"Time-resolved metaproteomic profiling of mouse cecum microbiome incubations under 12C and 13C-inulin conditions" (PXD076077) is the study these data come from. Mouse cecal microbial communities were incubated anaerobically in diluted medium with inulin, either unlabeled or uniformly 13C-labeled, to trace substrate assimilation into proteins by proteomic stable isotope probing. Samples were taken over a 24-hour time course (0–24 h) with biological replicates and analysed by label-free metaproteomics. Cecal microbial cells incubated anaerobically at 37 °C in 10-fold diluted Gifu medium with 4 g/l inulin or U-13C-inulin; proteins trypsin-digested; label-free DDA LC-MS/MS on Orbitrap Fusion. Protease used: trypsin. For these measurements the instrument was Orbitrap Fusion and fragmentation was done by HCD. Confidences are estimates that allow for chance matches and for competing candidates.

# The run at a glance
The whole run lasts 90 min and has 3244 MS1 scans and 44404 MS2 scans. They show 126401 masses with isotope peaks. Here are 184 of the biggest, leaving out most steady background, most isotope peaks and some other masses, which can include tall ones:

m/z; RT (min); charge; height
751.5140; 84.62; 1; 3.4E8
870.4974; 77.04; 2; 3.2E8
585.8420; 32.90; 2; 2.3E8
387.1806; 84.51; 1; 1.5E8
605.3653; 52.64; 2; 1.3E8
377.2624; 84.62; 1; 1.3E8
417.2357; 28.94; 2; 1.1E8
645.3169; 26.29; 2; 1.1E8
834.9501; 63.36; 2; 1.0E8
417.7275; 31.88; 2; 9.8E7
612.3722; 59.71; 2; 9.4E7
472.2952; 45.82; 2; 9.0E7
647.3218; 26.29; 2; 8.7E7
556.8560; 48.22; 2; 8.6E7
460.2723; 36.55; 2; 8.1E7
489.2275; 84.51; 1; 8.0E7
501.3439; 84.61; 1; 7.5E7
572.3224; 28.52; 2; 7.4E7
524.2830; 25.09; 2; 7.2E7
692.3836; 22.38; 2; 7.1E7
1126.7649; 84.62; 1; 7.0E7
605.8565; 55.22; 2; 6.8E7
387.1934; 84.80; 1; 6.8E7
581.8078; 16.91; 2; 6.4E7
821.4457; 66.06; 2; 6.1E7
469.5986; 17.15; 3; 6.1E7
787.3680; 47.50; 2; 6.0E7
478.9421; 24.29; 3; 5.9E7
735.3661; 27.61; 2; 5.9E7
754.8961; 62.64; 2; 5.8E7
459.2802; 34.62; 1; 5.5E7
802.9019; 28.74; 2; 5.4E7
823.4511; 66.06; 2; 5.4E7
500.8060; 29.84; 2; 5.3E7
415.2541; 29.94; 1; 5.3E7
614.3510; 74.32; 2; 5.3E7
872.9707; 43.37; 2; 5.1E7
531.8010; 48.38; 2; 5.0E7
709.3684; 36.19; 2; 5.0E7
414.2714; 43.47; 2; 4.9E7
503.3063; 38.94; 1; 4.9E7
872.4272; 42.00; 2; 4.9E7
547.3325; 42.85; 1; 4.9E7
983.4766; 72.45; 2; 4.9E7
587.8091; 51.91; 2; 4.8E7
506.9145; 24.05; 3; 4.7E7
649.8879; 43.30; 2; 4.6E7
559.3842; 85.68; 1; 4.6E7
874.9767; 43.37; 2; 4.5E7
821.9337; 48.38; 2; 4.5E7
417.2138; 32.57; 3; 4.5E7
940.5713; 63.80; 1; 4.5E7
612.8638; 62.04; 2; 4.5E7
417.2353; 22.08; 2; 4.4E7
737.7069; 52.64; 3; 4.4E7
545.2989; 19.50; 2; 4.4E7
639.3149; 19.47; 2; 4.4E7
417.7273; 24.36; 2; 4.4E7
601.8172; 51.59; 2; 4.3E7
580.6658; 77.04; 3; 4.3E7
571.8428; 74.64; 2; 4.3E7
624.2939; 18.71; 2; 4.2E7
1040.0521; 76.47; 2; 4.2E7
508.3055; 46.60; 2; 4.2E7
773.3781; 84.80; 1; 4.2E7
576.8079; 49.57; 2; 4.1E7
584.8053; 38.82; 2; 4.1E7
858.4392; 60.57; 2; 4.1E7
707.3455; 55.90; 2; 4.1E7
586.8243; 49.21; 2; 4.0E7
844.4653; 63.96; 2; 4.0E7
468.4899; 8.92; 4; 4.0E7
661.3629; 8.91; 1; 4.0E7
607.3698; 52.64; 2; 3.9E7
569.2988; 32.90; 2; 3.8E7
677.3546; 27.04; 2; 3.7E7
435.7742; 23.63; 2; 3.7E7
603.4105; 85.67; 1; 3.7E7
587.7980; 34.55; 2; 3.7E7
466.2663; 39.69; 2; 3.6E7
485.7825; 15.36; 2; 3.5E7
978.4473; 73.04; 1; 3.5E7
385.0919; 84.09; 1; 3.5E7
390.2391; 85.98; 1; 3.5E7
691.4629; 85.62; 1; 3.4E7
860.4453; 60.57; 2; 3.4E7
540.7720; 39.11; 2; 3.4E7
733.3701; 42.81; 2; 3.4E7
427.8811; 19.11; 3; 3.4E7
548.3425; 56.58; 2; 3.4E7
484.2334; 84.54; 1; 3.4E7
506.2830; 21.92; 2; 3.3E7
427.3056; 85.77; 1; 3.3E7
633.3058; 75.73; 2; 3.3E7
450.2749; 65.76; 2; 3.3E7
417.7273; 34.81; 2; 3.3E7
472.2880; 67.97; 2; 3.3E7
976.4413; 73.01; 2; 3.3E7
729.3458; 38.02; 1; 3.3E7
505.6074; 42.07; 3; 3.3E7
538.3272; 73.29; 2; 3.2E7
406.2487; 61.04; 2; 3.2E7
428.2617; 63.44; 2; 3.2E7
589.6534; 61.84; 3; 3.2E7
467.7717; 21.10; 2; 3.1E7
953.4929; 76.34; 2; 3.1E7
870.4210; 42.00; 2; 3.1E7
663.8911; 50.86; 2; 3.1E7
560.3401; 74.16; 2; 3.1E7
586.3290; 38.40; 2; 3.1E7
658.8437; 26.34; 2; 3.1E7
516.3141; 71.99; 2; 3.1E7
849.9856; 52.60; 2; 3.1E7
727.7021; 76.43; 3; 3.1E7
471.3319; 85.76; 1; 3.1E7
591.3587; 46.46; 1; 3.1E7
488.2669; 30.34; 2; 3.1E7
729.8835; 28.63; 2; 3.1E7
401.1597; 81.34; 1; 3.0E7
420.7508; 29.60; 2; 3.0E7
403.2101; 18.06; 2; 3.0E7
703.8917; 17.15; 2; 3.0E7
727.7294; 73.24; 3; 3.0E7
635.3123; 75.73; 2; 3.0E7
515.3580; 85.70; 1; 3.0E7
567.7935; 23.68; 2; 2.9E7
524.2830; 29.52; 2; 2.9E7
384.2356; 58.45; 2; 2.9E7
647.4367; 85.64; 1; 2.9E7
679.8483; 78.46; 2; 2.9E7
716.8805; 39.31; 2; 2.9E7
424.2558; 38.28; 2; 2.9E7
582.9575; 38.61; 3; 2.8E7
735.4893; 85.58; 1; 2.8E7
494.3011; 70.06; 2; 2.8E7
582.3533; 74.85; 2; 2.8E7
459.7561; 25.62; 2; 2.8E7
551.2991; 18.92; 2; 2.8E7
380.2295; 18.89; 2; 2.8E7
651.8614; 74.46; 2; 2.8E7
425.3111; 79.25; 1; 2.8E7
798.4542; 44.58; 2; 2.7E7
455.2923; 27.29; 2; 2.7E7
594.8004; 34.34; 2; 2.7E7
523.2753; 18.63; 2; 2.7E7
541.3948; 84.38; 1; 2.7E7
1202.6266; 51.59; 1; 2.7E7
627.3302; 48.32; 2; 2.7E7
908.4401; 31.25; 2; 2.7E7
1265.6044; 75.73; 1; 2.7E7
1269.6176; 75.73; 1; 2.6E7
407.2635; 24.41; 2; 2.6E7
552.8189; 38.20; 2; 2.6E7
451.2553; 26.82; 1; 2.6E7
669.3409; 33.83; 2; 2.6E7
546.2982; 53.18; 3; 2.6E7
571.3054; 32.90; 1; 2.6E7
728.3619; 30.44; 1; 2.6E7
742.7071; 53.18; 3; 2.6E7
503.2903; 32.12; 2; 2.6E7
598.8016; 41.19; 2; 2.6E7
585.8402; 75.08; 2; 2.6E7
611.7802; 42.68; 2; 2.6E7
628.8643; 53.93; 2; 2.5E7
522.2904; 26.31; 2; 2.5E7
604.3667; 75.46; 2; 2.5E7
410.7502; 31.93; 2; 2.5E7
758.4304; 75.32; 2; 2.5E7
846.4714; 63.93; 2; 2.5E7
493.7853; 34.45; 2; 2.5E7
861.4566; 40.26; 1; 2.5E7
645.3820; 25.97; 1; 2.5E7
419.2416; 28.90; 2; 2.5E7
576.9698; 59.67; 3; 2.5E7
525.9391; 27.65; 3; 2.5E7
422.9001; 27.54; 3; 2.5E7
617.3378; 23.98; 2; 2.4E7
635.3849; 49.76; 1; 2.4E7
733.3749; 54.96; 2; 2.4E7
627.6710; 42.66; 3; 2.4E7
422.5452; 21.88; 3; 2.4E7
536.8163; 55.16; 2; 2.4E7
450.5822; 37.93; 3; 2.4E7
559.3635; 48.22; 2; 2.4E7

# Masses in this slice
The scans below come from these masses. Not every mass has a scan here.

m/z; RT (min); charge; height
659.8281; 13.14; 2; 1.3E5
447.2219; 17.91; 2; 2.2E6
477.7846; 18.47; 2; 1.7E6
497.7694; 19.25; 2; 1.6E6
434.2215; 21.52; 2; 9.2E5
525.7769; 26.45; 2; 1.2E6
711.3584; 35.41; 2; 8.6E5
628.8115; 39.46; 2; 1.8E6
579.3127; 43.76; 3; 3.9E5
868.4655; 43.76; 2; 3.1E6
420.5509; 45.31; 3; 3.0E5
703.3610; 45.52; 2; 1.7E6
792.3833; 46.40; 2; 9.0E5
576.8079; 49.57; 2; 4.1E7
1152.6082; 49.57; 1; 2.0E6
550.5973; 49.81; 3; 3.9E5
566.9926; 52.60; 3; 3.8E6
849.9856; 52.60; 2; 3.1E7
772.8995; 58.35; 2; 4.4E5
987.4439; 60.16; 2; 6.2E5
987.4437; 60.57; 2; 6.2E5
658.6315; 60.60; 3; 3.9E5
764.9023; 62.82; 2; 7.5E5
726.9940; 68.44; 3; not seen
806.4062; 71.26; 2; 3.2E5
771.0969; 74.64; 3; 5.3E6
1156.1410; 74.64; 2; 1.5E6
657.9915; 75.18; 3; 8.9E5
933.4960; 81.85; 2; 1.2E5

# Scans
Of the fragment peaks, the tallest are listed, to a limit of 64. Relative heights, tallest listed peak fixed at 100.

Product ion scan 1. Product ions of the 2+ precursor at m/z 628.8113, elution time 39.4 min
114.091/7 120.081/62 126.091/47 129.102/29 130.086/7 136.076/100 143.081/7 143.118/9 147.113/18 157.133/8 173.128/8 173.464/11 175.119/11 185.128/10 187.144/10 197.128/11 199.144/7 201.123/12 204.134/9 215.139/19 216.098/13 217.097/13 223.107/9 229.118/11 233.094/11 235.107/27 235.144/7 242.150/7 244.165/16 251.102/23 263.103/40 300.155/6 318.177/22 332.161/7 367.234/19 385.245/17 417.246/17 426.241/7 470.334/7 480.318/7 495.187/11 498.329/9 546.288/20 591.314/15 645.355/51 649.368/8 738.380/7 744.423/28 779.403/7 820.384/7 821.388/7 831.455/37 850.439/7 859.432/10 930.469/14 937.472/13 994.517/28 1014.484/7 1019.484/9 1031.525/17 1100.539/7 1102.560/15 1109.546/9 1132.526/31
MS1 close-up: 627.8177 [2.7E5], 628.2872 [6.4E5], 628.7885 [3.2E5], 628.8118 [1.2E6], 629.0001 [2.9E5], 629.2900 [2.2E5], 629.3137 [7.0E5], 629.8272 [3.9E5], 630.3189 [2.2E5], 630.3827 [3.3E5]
Peak annotations:
| m/z | ion |
|---|---|
| 120.081 | immonium F |
| 129.102 | y1-H2O |
| 130.086 | y1-NH3 |
| 136.076 | immonium Y |
| 147.113 | y1 |
| 199.144 | int VV |
| 201.123 | int VE-CO |
| 204.134 | y2 |
| 223.107 | int YS-CO |
| 229.118 | int VE |
| 233.094 | int YS-H2O |
| 235.107 | a2 |
| 251.102 | int YS |
| 263.103 | b2 |
| 318.177 | y3 |
| 417.246 | y4 |
| 495.187 | b4-H2O |
| 546.288 | y5 |
| 645.355 | y6 |
| 744.423 | y7 |
| 831.455 | y8 |
| 994.517 | y9 |
| 1109.546 | y10 |
Potential peptides: {"FDYSVVEVNGK": 0.99}

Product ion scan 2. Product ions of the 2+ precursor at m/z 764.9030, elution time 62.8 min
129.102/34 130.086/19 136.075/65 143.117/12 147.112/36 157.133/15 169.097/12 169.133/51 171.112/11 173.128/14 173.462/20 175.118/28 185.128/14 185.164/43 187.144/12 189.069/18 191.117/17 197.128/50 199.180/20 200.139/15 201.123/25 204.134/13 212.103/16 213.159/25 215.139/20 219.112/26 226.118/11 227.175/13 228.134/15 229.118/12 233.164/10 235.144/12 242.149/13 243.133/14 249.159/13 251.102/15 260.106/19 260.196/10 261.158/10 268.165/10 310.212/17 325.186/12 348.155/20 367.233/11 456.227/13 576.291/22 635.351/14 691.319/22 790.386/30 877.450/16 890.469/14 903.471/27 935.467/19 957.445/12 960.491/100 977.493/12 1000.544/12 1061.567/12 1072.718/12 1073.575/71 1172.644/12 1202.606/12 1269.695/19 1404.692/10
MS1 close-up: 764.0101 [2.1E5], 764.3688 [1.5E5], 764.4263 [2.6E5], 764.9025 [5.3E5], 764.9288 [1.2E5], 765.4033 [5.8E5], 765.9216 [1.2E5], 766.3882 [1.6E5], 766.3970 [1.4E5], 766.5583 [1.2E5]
Peak annotations:
| m/z | ion |
|---|---|
| 175.118 | y1 |
| 189.069 | b2 |
| 226.118 | int GAP |
| 242.149 | int AGI |
| 260.106 | b3 |
| 268.165 | int APV |
| 310.212 | int PVI |
| 325.186 | int GAPV |
| 367.233 | int PVIG |
| 456.227 | b5 |
| 576.291 | y5 |
| 635.351 | y12^2+ |
| 691.319 | y6 |
| 790.386 | y7 |
| 903.471 | y8 |
| 960.491 | y9 |
| 1073.575 | y10 |
| 1172.644 | y11 |
| 1269.695 | y12 |
Potential peptides: {"MGAPVIGLVDC[Carbamidomethyl]AGIR": 0.99}

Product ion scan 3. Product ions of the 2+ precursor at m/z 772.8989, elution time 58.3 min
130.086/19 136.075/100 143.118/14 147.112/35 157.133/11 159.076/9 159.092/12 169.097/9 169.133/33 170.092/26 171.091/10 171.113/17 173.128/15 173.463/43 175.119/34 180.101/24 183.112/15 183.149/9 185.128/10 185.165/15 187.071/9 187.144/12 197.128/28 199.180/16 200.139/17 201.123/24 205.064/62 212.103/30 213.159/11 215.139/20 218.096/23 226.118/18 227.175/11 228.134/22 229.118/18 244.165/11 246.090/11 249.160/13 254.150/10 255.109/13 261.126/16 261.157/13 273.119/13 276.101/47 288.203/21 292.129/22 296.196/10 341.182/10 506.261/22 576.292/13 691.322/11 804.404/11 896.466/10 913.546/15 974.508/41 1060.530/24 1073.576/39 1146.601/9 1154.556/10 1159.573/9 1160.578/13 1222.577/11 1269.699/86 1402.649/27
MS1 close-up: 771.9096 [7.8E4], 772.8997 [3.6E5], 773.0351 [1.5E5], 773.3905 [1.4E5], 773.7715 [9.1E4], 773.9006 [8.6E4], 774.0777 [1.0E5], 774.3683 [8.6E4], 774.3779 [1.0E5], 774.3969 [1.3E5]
Against scan 2, the neutral mass is about 15.99 Da heavier. Shared peaks include scan 2's y1, y5, y6, y10 and y12. Moved by the same mass: scan 2's b2 to 205.064, b3 to 276.101.
Peak annotations:
| m/z | ion |
|---|---|
| 175.119 | y1 |
| 205.064 | b2 |
| 212.103 | b3-CH4SO |
| 226.118 | int GAP |
| 276.101 | b3 |
| 288.203 | y2 |
| 576.292 | y5 |
| 691.322 | y6 |
| 1073.576 | y10 |
| 1269.699 | y12 |
Potential peptides: {"M[Oxidation]GAPVIGLVDC[Carbamidomethyl]AGIR": 0.98}

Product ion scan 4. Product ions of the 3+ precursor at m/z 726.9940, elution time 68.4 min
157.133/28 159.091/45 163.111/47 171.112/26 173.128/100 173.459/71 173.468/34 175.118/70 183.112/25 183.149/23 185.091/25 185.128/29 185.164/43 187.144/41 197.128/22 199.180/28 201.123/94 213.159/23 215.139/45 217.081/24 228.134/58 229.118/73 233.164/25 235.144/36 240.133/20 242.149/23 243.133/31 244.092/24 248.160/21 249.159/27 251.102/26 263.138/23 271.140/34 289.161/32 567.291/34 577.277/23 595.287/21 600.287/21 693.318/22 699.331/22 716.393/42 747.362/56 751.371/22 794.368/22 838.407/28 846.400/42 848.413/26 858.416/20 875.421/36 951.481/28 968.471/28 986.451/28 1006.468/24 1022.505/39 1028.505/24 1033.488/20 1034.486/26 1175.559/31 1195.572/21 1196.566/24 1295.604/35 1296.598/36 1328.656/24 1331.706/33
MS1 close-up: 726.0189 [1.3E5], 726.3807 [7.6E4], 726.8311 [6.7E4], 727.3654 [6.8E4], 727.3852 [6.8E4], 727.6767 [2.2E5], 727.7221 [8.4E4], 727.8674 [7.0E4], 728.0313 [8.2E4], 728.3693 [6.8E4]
Peak annotations: nothing assigned
Potential peptides: no reliable match

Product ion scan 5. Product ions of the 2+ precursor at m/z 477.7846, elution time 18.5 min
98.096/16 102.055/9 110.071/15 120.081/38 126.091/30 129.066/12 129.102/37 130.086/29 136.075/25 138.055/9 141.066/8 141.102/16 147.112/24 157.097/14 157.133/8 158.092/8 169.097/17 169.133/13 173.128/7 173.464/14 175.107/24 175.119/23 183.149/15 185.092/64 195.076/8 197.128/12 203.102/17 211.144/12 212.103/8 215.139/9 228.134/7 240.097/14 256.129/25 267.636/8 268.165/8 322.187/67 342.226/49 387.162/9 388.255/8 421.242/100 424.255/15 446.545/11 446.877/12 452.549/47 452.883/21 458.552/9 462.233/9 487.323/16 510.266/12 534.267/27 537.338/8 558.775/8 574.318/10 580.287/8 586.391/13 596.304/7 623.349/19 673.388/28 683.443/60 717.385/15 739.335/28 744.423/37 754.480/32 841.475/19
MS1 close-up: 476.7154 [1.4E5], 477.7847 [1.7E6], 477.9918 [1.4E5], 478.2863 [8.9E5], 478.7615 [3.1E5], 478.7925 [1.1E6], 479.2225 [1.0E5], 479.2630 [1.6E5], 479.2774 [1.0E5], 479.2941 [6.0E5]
Peak annotations: nothing assigned
Potential peptides: unidentified

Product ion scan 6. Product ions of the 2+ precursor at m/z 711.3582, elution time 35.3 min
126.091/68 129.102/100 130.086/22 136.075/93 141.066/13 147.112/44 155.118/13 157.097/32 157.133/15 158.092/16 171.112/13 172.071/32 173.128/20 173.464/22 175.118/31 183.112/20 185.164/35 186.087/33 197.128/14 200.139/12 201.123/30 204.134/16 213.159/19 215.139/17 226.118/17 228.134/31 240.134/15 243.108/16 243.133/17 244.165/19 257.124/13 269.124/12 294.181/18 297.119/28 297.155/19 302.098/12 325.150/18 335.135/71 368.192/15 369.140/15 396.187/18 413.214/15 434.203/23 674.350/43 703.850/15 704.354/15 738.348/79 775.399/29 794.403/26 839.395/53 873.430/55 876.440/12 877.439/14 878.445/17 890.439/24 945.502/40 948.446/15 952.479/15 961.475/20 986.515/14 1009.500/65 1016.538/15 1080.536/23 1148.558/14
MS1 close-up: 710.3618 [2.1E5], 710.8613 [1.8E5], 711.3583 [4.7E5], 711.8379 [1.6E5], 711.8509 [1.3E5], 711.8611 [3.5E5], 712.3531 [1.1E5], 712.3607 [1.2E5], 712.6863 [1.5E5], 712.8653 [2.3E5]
Peak annotations:
| m/z | ion |
|---|---|
| 129.102 | a2 |
| 130.086 | y1-NH3 |
| 147.112 | y1 |
| 157.097 | b2 |
| 200.139 | a3 |
| 228.134 | b3 |
| 243.108 | int NAG |
| 257.124 | int ANA |
| 294.181 | y2 |
| 325.150 | b4-NH3 |
| 396.187 | b5-NH3 |
| 413.214 | b5 |
| 674.350 | y6-CH4SO |
| 738.348 | y6 |
| 775.399 | y7-CH4SO |
| 839.395 | y7 |
| 945.502 | y9-CH4SO |
| 952.479 | y8 |
| 1009.500 | y9 |
| 1016.538 | y10-CH4SO |
| 1080.536 | y10 |
Potential peptides: {"GVANAGLTPEM[Oxidation]AFK": 0.99}

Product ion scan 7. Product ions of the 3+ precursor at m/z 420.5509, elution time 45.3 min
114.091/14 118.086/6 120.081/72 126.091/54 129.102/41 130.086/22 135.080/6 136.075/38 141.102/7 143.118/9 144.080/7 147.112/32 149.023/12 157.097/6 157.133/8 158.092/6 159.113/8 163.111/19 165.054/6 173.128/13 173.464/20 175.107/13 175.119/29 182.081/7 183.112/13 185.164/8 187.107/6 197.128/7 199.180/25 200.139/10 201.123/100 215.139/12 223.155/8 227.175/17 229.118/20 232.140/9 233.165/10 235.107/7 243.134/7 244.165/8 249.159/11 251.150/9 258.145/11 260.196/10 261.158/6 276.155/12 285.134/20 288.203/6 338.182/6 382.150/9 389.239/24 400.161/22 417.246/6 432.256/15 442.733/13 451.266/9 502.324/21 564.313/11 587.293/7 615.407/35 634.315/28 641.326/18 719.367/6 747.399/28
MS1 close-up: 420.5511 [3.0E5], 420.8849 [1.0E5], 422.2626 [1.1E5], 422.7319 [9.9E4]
Peak annotations:
| m/z | ion |
|---|---|
| 136.075 | immonium Y |
| 158.092 | y1-NH3 |
| 175.119 | y1 |
| 199.180 | a2 |
| 227.175 | b2 |
| 288.203 | y2 |
| 451.266 | y3 |
Potential peptides: {"LLDHSDQYIR": 0.90}

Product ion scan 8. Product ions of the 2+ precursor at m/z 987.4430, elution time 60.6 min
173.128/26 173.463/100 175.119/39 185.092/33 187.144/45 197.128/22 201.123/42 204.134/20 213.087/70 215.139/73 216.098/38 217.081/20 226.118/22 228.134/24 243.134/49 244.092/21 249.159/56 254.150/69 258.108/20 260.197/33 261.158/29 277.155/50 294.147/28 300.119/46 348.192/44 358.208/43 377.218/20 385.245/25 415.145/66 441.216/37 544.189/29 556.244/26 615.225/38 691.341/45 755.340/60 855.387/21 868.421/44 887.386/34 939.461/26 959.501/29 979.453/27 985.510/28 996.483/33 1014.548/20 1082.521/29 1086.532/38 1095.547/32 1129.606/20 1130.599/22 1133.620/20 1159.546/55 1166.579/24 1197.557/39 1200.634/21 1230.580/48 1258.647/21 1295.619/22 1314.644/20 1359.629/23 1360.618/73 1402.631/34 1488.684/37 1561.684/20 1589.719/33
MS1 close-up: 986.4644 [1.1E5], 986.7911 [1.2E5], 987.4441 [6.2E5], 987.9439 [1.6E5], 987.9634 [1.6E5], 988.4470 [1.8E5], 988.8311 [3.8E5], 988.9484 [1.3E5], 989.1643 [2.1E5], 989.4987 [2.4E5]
Peak annotations:
| m/z | ion |
|---|---|
| 173.128 | a2 |
| 201.123 | b2 |
| 294.147 | y2 |
| 300.119 | int SPD |
| 377.218 | y3-CH4SO |
| 415.145 | int PDSD |
| 441.216 | y3 |
| 544.189 | int PDSDE |
| 556.244 | y4 |
| 615.225 | int PDSDEA |
| 691.341 | y6-CH4SO |
| 755.340 | y6 |
| 855.387 | y15-CH4SO^2+ |
| 868.421 | y7 |
| 887.386 | y15^2+ |
| 979.453 | y8-NH3 |
| 996.483 | y8 |
| 1095.547 | y9-CH4SO |
| 1159.546 | y9 |
| 1166.579 | y10-CH4SO |
| 1230.580 | y10 |
| 1295.619 | y11-CH4SO |
| 1359.629 | y11 |
| 1561.684 | y13 |
Potential peptides: {"ISPDSDEAYQLAQDFM[Oxidation]K": 0.99}

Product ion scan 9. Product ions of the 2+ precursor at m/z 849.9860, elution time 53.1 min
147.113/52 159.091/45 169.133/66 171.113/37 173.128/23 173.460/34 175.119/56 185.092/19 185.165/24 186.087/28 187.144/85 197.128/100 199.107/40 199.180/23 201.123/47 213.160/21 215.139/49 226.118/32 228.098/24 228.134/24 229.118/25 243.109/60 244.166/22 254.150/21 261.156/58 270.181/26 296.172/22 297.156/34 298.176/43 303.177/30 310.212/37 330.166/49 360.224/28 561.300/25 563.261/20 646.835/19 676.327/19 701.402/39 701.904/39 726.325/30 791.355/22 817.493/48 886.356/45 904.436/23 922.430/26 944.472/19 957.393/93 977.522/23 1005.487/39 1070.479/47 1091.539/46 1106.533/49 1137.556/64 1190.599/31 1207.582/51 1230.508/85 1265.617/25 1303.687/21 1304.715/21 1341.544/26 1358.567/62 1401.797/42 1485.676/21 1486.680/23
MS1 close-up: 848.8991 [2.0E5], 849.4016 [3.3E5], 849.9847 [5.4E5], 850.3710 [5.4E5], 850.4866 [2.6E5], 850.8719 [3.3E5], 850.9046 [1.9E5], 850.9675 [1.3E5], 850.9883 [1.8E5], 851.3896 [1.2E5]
Peak annotations:
| m/z | ion |
|---|---|
| 147.113 | y1 |
| 169.133 | a2 |
| 197.128 | b2 |
| 261.156 | y2 |
| 270.181 | a3 |
| 298.176 | b3 |
| 360.224 | y3 |
| 701.402 | y14^2+ |
| 701.904 | y14^2+ 13C |
| 1401.797 | y14 |
Potential peptides: {"VPTPTGSTTILTAVVNK": 0.90}
Apparently also in the isolation window: ANGVQC[Carbamidomethyl]LAC[Carbamidomethyl]YMEAGR [z=2] - y1 175.119, b2 186.087, b3 243.109, y3 303.177, y5 563.261, y6 726.325, y7 886.356, y8 957.393, y9 1070.479, y10 1230.508, y11 1358.567

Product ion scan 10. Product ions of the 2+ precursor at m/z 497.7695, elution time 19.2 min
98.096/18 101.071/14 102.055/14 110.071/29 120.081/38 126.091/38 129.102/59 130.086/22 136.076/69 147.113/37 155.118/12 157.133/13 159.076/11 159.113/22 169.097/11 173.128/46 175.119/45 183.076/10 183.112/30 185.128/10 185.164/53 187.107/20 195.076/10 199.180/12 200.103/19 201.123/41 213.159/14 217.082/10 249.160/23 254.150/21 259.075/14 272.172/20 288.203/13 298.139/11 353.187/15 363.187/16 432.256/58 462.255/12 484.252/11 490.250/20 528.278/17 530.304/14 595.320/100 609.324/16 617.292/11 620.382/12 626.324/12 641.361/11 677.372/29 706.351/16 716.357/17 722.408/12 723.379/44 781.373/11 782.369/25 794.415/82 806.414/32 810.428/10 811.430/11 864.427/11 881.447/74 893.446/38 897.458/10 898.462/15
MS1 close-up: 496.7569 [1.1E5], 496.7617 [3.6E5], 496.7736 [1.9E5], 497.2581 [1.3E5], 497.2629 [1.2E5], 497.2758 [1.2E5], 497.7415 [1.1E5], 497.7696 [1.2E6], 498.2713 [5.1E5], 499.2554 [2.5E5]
Peak annotations:
| m/z | ion |
|---|---|
| 120.081 | immonium F |
| 173.128 | a2 |
| 175.119 | y1 |
| 183.112 | b2-H2O |
| 201.123 | b2 |
| 254.150 | b3-H2O |
| 288.203 | y2 |
| 353.187 | y6-H2O^2+ |
| 706.351 | y6-NH3 |
| 723.379 | y6 |
| 794.415 | y7 |
| 864.427 | y8-NH3 |
| 881.447 | y8 |
Potential peptides: {"ISASFSNLR": 0.45, "LSAPEAGPPR": 0.40, "something unlisted": 0.15}

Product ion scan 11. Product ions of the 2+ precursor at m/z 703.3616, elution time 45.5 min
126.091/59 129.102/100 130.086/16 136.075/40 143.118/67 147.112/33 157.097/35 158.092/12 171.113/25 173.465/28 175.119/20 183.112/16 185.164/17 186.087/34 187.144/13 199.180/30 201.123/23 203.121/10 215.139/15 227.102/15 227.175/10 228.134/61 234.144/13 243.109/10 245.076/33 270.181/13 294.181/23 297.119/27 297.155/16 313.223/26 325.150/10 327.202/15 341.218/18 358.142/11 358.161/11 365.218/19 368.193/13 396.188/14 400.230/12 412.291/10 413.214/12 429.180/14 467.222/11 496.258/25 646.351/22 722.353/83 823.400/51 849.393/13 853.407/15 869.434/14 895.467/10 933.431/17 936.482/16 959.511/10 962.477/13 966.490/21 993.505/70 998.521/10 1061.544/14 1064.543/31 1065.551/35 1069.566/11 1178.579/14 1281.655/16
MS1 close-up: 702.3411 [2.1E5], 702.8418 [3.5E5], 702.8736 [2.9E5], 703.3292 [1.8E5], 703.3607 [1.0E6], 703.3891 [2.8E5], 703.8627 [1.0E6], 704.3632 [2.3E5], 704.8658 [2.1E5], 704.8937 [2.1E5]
Compared with scan 6, this peptide measures about 15.99 Da lighter. The peaks in common include that scan's b2, b3, b5, y1 and y2. Shifted by that mass: that scan's y6 to 722.353, y7 to 823.400, y8 to 936.482, y9 to 993.505, y10 to 1064.543.
Peak annotations:
| m/z | ion |
|---|---|
| 129.102 | a2 |
| 130.086 | y1-NH3 |
| 143.118 | int VA-CO |
| 147.112 | y1 |
| 157.097 | b2 |
| 158.092 | int AN-CO |
| 171.113 | int VA |
| 186.087 | int AN |
| 187.144 | int LT-CO |
| 215.139 | int LT |
| 227.102 | int PE |
| 228.134 | b3 |
| 243.109 | int NAG |
| 294.181 | y2 |
| 325.150 | b4-NH3 |
| 358.142 | int PEM |
| 365.218 | y3 |
| 396.188 | b5-NH3 |
| 413.214 | b5 |
| 429.180 | int PEMA |
| 496.258 | y4 |
| 722.353 | y6 |
| 823.400 | y7 |
| 936.482 | y8 |
| 993.505 | y9 |
| 1064.543 | y10 |
| 1065.551 | y10 13C |
| 1178.579 | y11 |
Potential peptides: {"GVANAGLTPEMAFK": 0.99}

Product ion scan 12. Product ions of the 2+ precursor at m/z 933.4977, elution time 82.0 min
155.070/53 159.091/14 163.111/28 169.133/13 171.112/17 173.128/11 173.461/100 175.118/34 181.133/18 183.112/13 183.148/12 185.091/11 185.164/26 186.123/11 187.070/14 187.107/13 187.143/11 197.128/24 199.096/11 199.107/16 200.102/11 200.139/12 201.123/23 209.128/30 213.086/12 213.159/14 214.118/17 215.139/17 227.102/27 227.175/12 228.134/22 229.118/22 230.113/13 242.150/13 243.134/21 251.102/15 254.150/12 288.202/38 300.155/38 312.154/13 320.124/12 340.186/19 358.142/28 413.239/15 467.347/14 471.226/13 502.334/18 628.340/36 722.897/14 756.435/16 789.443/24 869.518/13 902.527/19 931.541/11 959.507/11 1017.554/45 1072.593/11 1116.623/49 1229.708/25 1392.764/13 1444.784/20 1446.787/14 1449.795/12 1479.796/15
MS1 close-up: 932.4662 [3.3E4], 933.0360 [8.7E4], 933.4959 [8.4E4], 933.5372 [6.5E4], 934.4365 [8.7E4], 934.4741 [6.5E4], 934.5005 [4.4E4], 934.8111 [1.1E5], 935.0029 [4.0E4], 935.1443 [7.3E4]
Peak annotations:
| m/z | ion |
|---|---|
| 175.118 | y1 |
| 187.070 | b2 |
| 300.155 | b3 |
| 413.239 | int ADIL |
| 502.334 | y4 |
| 789.443 | y7 |
| 902.527 | y8 |
| 1017.554 | y9 |
| 1116.623 | y10 |
| 1229.708 | y11 |
| 1392.764 | y12 |
| 1479.796 | y13 |
Potential peptides: {"GELSSYLVDITADILTR": 0.99}

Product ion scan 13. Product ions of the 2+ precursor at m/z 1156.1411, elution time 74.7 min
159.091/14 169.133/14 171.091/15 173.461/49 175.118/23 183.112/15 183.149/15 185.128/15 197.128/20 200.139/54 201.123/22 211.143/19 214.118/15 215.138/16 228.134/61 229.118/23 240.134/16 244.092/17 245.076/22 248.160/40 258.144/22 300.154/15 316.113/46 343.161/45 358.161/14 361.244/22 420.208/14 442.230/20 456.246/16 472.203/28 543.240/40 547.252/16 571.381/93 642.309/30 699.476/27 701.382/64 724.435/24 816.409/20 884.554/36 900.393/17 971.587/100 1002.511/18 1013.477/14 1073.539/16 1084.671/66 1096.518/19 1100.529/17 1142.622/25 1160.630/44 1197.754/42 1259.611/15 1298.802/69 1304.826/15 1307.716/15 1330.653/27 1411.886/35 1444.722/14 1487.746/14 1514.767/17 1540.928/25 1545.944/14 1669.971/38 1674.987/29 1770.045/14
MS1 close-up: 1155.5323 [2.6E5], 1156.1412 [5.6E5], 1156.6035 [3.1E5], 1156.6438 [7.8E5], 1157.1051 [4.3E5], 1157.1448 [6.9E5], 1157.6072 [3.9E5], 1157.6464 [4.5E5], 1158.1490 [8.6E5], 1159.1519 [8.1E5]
Peak annotations:
| m/z | ion |
|---|---|
| 183.112 | int IS-H2O |
| 183.149 | int PL-CO |
| 197.128 | int LT-H2O |
| 200.139 | a2 |
| 201.123 | int IS |
| 211.143 | int PL |
| 215.138 | int LT |
| 228.134 | b2 |
| 229.118 | int LD |
| 240.134 | int ISG-H2O |
| 245.076 | int DE |
| 248.160 | y2 |
| 258.144 | int ISG |
| 300.154 | int EAV |
| 316.113 | int DEA |
| 343.161 | b3 |
| 358.161 | int LDE |
| 361.244 | y3 |
| 472.203 | b4 |
| 543.240 | b5 |
| 571.381 | y5 |
| 642.309 | b6 |
| 699.476 | y6 |
| 884.554 | y8 |
| 900.393 | b8 |
| 971.587 | y9 |
| 1013.477 | b9 |
| 1084.671 | y10 |
| 1096.518 | b10-H2O |
| 1197.754 | y11 |
| 1298.802 | y12 |
| 1411.886 | y13 |
| 1540.928 | y14 |
| 1669.971 | y15 |
Potential peptides: {"NLDEAVEELTLISGQKPLITK": 0.99}

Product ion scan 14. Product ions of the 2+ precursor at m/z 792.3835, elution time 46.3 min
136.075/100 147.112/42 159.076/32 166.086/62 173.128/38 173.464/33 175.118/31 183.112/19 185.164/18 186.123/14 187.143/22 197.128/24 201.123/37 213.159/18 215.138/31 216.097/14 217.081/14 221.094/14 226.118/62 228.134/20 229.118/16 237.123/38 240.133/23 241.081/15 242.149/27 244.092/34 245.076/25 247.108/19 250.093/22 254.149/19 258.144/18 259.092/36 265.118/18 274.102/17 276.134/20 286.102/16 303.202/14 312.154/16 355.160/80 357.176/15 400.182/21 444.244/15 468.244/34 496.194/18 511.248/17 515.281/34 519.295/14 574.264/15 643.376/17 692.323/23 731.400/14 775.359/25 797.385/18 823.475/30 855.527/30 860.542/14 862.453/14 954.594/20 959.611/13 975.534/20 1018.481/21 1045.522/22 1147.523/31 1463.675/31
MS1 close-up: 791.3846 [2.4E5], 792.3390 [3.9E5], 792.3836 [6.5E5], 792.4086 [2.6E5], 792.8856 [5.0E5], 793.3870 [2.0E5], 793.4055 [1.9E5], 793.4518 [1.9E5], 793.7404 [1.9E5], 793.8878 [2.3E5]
Peak annotations:
| m/z | ion |
|---|---|
| 136.075 | immonium Y |
| 166.086 | y1 |
| 237.123 | y2 |
| 355.160 | int PQE |
| 468.244 | int PQEI |
| 511.248 | b5-H2O |
| 574.264 | b10^2+ |
| 692.323 | b6 |
| 775.359 | b7-H2O |
| 1018.481 | b9 |
| 1147.523 | b10 |
Potential peptides: {"VGDKEYTPQEISAF": 0.85, "something unlisted": 0.15}

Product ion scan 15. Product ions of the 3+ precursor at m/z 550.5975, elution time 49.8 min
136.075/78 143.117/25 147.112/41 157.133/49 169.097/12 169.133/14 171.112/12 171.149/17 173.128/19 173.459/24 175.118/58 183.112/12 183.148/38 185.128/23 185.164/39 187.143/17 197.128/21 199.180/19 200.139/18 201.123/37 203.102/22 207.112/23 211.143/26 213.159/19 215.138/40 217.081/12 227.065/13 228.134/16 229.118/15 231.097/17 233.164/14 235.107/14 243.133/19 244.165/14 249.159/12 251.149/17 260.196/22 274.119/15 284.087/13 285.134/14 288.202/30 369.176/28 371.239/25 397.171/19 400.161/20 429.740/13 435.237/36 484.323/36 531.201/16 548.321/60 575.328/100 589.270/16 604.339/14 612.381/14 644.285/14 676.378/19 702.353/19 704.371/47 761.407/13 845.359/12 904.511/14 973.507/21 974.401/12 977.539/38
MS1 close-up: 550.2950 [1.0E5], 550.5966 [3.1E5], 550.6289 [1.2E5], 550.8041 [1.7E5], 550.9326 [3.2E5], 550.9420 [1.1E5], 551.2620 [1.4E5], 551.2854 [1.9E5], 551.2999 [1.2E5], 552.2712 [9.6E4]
Peak annotations:
| m/z | ion |
|---|---|
| 175.118 | y1 |
| 288.202 | y2 |
| 371.239 | y3-CH4SO |
| 435.237 | y3 |
| 484.323 | y4-CH4SO |
| 531.201 | b4 |
| 548.321 | y4 |
| 612.381 | y5-CH4SO |
| 644.285 | b5 |
| 676.378 | y5 |
| 702.353 | y11^2+ |
| 845.359 | b7 |
| 974.401 | b8 |
Potential peptides: {"MDFHLSNEQLM[Oxidation]LR": 0.99}

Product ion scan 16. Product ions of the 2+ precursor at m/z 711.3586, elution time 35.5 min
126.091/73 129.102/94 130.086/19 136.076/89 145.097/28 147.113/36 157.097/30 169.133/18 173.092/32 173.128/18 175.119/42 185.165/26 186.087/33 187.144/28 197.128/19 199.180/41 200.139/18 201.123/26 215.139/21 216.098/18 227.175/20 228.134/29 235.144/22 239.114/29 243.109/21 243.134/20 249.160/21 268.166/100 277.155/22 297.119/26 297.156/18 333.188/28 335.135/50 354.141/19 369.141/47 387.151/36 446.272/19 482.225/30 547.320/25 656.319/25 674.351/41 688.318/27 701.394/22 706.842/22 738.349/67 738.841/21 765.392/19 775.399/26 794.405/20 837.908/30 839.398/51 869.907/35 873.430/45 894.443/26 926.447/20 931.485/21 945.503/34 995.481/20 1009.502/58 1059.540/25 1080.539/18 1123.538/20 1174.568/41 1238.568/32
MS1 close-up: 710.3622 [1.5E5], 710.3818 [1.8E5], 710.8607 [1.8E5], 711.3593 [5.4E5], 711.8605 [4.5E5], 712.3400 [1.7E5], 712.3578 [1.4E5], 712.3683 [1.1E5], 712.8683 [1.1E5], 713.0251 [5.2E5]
The same precursor as scan 6 and at about the same time. Shared peaks include scan 6's b2, b3, y1, y6, y7, y9 and y10.
Peak annotations:
| m/z | ion |
|---|---|
| 129.102 | a2 |
| 130.086 | y1-NH3 |
| 147.113 | y1 |
| 157.097 | b2 |
| 200.139 | a3 |
| 228.134 | b3 |
| 243.109 | int NAG |
| 277.155 | y2-NH3 |
| 674.351 | y6-CH4SO |
| 738.349 | y6 |
| 775.399 | y7-CH4SO |
| 839.398 | y7 |
| 945.503 | y9-CH4SO |
| 1009.502 | y9 |
| 1080.539 | y10 |
Potential peptides: {"GVANAGLTPEM[Oxidation]AFK": 0.99}

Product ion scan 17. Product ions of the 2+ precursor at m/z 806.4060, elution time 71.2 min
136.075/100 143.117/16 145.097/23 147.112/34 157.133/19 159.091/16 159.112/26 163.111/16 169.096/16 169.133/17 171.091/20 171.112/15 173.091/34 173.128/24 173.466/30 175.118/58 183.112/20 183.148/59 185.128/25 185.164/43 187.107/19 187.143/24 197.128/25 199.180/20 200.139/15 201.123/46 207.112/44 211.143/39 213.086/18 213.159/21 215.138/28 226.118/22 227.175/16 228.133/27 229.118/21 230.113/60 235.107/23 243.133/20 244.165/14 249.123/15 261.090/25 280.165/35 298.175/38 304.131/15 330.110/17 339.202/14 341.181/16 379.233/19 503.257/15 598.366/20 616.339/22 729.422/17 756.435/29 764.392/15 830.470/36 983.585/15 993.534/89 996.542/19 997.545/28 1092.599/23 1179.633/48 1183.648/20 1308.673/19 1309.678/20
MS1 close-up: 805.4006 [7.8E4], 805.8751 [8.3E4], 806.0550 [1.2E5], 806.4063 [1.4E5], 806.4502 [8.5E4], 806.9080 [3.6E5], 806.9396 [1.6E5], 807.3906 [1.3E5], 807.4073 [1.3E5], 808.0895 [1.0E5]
Peak annotations:
| m/z | ion |
|---|---|
| 136.075 | immonium Y |
| 145.097 | a2 |
| 173.091 | b2 |
| 175.118 | y1 |
| 304.131 | b3 |
| 503.257 | y4 |
| 616.339 | y5 |
| 729.422 | y6 |
| 830.470 | y7 |
| 993.534 | y8 |
| 1092.599 | y9 |
| 1179.633 | y10 |
| 1308.673 | y11 |
| 1309.678 | y11 13C |
Potential peptides: {"TAMESVYTLLNVDR": 0.99}

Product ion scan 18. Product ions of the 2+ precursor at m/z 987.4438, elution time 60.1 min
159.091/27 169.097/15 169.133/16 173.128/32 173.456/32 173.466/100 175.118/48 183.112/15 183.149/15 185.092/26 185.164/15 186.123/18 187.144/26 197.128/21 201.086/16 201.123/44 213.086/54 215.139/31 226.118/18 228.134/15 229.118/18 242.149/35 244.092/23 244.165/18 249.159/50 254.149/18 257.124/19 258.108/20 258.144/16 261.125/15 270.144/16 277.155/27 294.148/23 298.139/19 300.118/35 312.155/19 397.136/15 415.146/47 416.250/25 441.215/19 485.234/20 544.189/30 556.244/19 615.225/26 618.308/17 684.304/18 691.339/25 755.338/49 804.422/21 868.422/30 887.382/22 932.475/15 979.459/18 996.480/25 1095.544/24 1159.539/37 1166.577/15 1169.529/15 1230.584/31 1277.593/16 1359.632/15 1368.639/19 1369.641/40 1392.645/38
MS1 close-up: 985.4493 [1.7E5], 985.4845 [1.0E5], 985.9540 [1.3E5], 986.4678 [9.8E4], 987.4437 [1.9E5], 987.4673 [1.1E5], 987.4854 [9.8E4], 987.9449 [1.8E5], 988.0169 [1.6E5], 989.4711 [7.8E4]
Same precursor as scan 8 and at about the same time. The peaks in common include scan 8's y4, y6, y7, y8, y9, y10, y11 and y15^2+.
Peak annotations:
| m/z | ion |
|---|---|
| 173.128 | a2 |
| 183.112 | b2-H2O |
| 201.123 | b2 |
| 294.148 | y2 |
| 300.118 | int SPD |
| 415.146 | int PDSD |
| 441.215 | y3 |
| 544.189 | int PDSDE |
| 556.244 | y4 |
| 615.225 | int PDSDEA |
| 684.304 | y5 |
| 691.339 | y6-CH4SO |
| 755.338 | y6 |
| 804.422 | y7-CH4SO |
| 868.422 | y7 |
| 887.382 | y15^2+ |
| 979.459 | y8-NH3 |
| 996.480 | y8 |
| 1095.544 | y9-CH4SO |
| 1159.539 | y9 |
| 1166.577 | y10-CH4SO |
| 1230.584 | y10 |
| 1359.632 | y11 |
Potential peptides: {"ISPDSDEAYQLAQDFM[Oxidation]K": 0.99}

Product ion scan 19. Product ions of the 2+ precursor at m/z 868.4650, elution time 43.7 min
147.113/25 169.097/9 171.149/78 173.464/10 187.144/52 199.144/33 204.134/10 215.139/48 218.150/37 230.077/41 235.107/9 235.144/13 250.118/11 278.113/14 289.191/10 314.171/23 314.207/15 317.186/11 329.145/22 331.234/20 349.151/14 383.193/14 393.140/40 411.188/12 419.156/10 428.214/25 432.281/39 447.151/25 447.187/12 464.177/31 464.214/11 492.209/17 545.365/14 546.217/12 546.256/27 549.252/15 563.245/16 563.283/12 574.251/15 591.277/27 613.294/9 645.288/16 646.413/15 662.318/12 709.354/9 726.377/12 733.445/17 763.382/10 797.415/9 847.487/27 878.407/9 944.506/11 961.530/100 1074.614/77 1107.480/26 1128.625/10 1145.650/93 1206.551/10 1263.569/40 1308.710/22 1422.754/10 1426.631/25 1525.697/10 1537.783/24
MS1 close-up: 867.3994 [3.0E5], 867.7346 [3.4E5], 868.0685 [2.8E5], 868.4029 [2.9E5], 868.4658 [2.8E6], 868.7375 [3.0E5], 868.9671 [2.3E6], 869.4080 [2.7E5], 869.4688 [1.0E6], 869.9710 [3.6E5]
Peak annotations:
| m/z | ion |
|---|---|
| 147.113 | y1 |
| 171.149 | a2 |
| 187.144 | int TL-CO |
| 199.144 | b2 |
| 215.139 | int TL |
| 218.150 | y2 |
| 230.077 | int DN |
| 235.107 | int YA |
| 250.118 | int NY-CO |
| 278.113 | int NY |
| 314.171 | b3 |
| 314.207 | y3-NH3 |
| 329.145 | int VDN |
| 331.234 | y3 |
| 349.151 | int NYA |
| 393.140 | int DNY |
| 411.188 | b4-NH3 |
| 428.214 | b4 |
| 432.281 | y4 |
| 464.177 | int DNYA |
| 492.209 | int VDNY |
| 545.365 | y5 |
| 563.283 | a5 |
| 574.251 | b5-NH3 |
| 591.277 | b5 |
| 645.288 | b6-NH3 |
| 646.413 | y6 |
| 662.318 | b6 |
| 733.445 | y7 |
| 847.487 | y8 |
| 944.506 | y9-NH3 |
| 961.530 | y9 |
| 1074.614 | y10 |
| 1128.625 | y11-NH3 |
| 1145.650 | y11 |
| 1308.710 | y12 |
| 1422.754 | y13 |
| 1537.783 | y14 |
Potential peptides: {"VVDNYAINNSTLTIAK": 0.99}

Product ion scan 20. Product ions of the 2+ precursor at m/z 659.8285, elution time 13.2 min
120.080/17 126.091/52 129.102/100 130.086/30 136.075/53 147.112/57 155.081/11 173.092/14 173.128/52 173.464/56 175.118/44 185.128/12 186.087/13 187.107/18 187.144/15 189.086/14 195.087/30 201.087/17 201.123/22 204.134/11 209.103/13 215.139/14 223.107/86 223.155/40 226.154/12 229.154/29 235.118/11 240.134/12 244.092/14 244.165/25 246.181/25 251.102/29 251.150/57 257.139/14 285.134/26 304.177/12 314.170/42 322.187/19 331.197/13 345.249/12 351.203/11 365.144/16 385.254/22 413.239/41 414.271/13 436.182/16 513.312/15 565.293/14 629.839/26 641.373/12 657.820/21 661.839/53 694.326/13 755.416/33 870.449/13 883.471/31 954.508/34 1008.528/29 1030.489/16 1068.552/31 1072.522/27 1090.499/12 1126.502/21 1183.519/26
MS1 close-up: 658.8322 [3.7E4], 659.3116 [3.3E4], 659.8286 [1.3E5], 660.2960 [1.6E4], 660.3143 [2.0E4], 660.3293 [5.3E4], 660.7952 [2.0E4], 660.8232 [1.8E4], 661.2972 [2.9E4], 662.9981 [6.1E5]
Peak annotations:
| m/z | ion |
|---|---|
| 136.075 | immonium Y |
| 223.107 | a2 |
| 229.154 | y2 |
| 251.102 | b2 |
| 365.144 | b3 |
| 385.254 | y3 |
| 436.182 | b4 |
| 513.312 | y4 |
| 641.373 | y5 |
| 755.416 | y6 |
| 883.471 | y7 |
| 954.508 | y8 |
| 1068.552 | y9 |
| 1090.499 | b9 |
Potential peptides: {"SYNAQNQQRPL": 0.99}

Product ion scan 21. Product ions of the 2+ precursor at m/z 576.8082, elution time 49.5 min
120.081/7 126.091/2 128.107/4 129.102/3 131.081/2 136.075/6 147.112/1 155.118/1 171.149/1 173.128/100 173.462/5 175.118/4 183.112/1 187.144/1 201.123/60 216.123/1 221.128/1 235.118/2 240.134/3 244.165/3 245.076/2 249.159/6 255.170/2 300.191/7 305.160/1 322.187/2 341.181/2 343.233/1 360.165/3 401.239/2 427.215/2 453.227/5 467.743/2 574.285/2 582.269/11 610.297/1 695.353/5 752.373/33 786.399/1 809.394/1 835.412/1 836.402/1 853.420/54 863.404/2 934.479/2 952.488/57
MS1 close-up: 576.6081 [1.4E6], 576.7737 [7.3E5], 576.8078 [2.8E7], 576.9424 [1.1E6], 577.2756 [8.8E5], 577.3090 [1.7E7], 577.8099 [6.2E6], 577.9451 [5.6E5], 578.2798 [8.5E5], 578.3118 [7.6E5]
Peak annotations:
| m/z | ion |
|---|---|
| 120.081 | immonium F |
| 173.128 | a2 |
| 175.118 | y1 |
| 183.112 | b2-H2O |
| 201.123 | b2 |
| 300.191 | b3 |
| 305.160 | y2-NH3 |
| 322.187 | y2 |
| 401.239 | b4 |
| 427.215 | y7^2+ |
| 453.227 | y3 |
| 467.743 | y8-H2O^2+ |
| 582.269 | y4 |
| 695.353 | y5 |
| 752.373 | y6 |
| 835.412 | y7-H2O |
| 836.402 | y7-NH3 |
| 853.420 | y7 |
| 934.479 | y8-H2O |
| 952.488 | y8 |
Potential peptides: {"TVVTGIEMFR": 0.99}

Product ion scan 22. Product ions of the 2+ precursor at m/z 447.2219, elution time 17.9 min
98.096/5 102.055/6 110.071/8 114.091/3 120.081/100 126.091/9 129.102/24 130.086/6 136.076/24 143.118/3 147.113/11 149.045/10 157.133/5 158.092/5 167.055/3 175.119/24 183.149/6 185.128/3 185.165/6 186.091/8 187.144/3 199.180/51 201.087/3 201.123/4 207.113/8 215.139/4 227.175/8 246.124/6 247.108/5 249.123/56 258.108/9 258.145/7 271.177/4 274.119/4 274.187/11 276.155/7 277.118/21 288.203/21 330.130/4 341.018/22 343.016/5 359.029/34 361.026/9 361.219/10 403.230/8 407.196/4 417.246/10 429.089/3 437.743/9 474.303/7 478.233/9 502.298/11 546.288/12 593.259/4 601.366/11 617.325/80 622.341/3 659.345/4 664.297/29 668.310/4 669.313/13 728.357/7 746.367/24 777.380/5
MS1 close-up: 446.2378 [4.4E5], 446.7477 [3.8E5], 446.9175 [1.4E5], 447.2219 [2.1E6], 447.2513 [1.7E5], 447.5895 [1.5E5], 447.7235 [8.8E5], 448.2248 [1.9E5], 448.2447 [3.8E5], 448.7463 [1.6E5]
Peak annotations:
| m/z | ion |
|---|---|
| 102.055 | immonium E |
| 120.081 | immonium F |
| 158.092 | y1-NH3 |
| 175.119 | y1 |
| 201.087 | int EA |
| 249.123 | a2 |
| 271.177 | y2-NH3 |
| 277.118 | b2 |
| 288.203 | y2 |
| 330.130 | int EAE |
| 417.246 | y3 |
| 546.288 | y4 |
| 617.325 | y5 |
| 728.357 | y6-H2O |
| 746.367 | y6 |
Potential peptides: {"FEAEEIR": 0.99}

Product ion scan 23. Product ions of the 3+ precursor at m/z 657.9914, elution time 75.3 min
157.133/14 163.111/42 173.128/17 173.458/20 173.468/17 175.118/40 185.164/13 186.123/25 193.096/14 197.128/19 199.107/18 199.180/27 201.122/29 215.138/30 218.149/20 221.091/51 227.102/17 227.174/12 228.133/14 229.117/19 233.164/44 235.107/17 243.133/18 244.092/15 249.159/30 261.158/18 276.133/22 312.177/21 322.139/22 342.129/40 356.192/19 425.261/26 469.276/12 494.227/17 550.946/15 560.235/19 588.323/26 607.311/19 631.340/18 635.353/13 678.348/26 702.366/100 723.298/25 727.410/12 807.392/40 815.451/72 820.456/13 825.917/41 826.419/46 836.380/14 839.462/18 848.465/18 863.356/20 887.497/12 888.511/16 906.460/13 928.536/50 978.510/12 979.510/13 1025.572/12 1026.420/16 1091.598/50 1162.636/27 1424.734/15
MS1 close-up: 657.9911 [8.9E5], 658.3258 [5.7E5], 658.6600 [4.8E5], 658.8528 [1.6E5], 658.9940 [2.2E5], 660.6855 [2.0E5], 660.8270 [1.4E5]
Peak annotations:
| m/z | ion |
|---|---|
| 175.118 | y1 |
| 193.096 | a2 |
| 221.091 | b2 |
| 312.177 | y2 |
| 322.139 | b3 |
| 342.129 | int PED |
| 425.261 | y3 |
| 550.946 | y13^3+ |
| 560.235 | int PEDFA |
| 588.323 | y4 |
| 702.366 | y5 |
| 723.298 | int PEDFAY |
| 815.451 | y6 |
| 825.917 | y13^2+ |
| 826.419 | y13^2+ 13C |
| 863.356 | b8-H2O |
| 928.536 | y7 |
| 1026.420 | b9-H2O |
| 1091.598 | y8 |
| 1162.636 | y9 |
| 1424.734 | y11 |
Potential peptides: {"YGTPEDFAYLINYLHR": 0.99}

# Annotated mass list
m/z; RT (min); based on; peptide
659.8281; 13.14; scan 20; SYNAQNQQRPL
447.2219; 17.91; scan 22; FEAEEIR
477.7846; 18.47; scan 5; unknown
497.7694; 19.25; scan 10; ISASFSNLR (only a guess)
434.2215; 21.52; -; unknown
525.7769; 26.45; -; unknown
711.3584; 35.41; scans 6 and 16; GVANAGLTPEM[Oxidation]AFK
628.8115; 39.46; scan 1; FDYSVVEVNGK
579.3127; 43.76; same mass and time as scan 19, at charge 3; VVDNYAINNSTLTIAK
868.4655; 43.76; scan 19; VVDNYAINNSTLTIAK
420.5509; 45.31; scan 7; LLDHSDQYIR
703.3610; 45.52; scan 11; GVANAGLTPEMAFK
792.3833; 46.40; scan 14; VGDKEYTPQEISAF
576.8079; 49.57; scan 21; TVVTGIEMFR
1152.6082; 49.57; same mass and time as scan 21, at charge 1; TVVTGIEMFR
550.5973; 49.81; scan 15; MDFHLSNEQLM[Oxidation]LR
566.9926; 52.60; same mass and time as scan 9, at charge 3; VPTPTGSTTILTAVVNK
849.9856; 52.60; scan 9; VPTPTGSTTILTAVVNK
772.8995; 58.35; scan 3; M[Oxidation]GAPVIGLVDC[Carbamidomethyl]AGIR
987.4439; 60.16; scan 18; ISPDSDEAYQLAQDFM[Oxidation]K
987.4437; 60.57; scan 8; ISPDSDEAYQLAQDFM[Oxidation]K
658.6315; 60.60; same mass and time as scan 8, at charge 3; ISPDSDEAYQLAQDFM[Oxidation]K
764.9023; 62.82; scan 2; MGAPVIGLVDC[Carbamidomethyl]AGIR
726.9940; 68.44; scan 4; unknown
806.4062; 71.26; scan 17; TAMESVYTLLNVDR
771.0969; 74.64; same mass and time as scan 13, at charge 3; NLDEAVEELTLISGQKPLITK
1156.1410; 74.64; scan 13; NLDEAVEELTLISGQKPLITK
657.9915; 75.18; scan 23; YGTPEDFAYLINYLHR
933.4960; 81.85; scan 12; GELSSYLVDITADILTR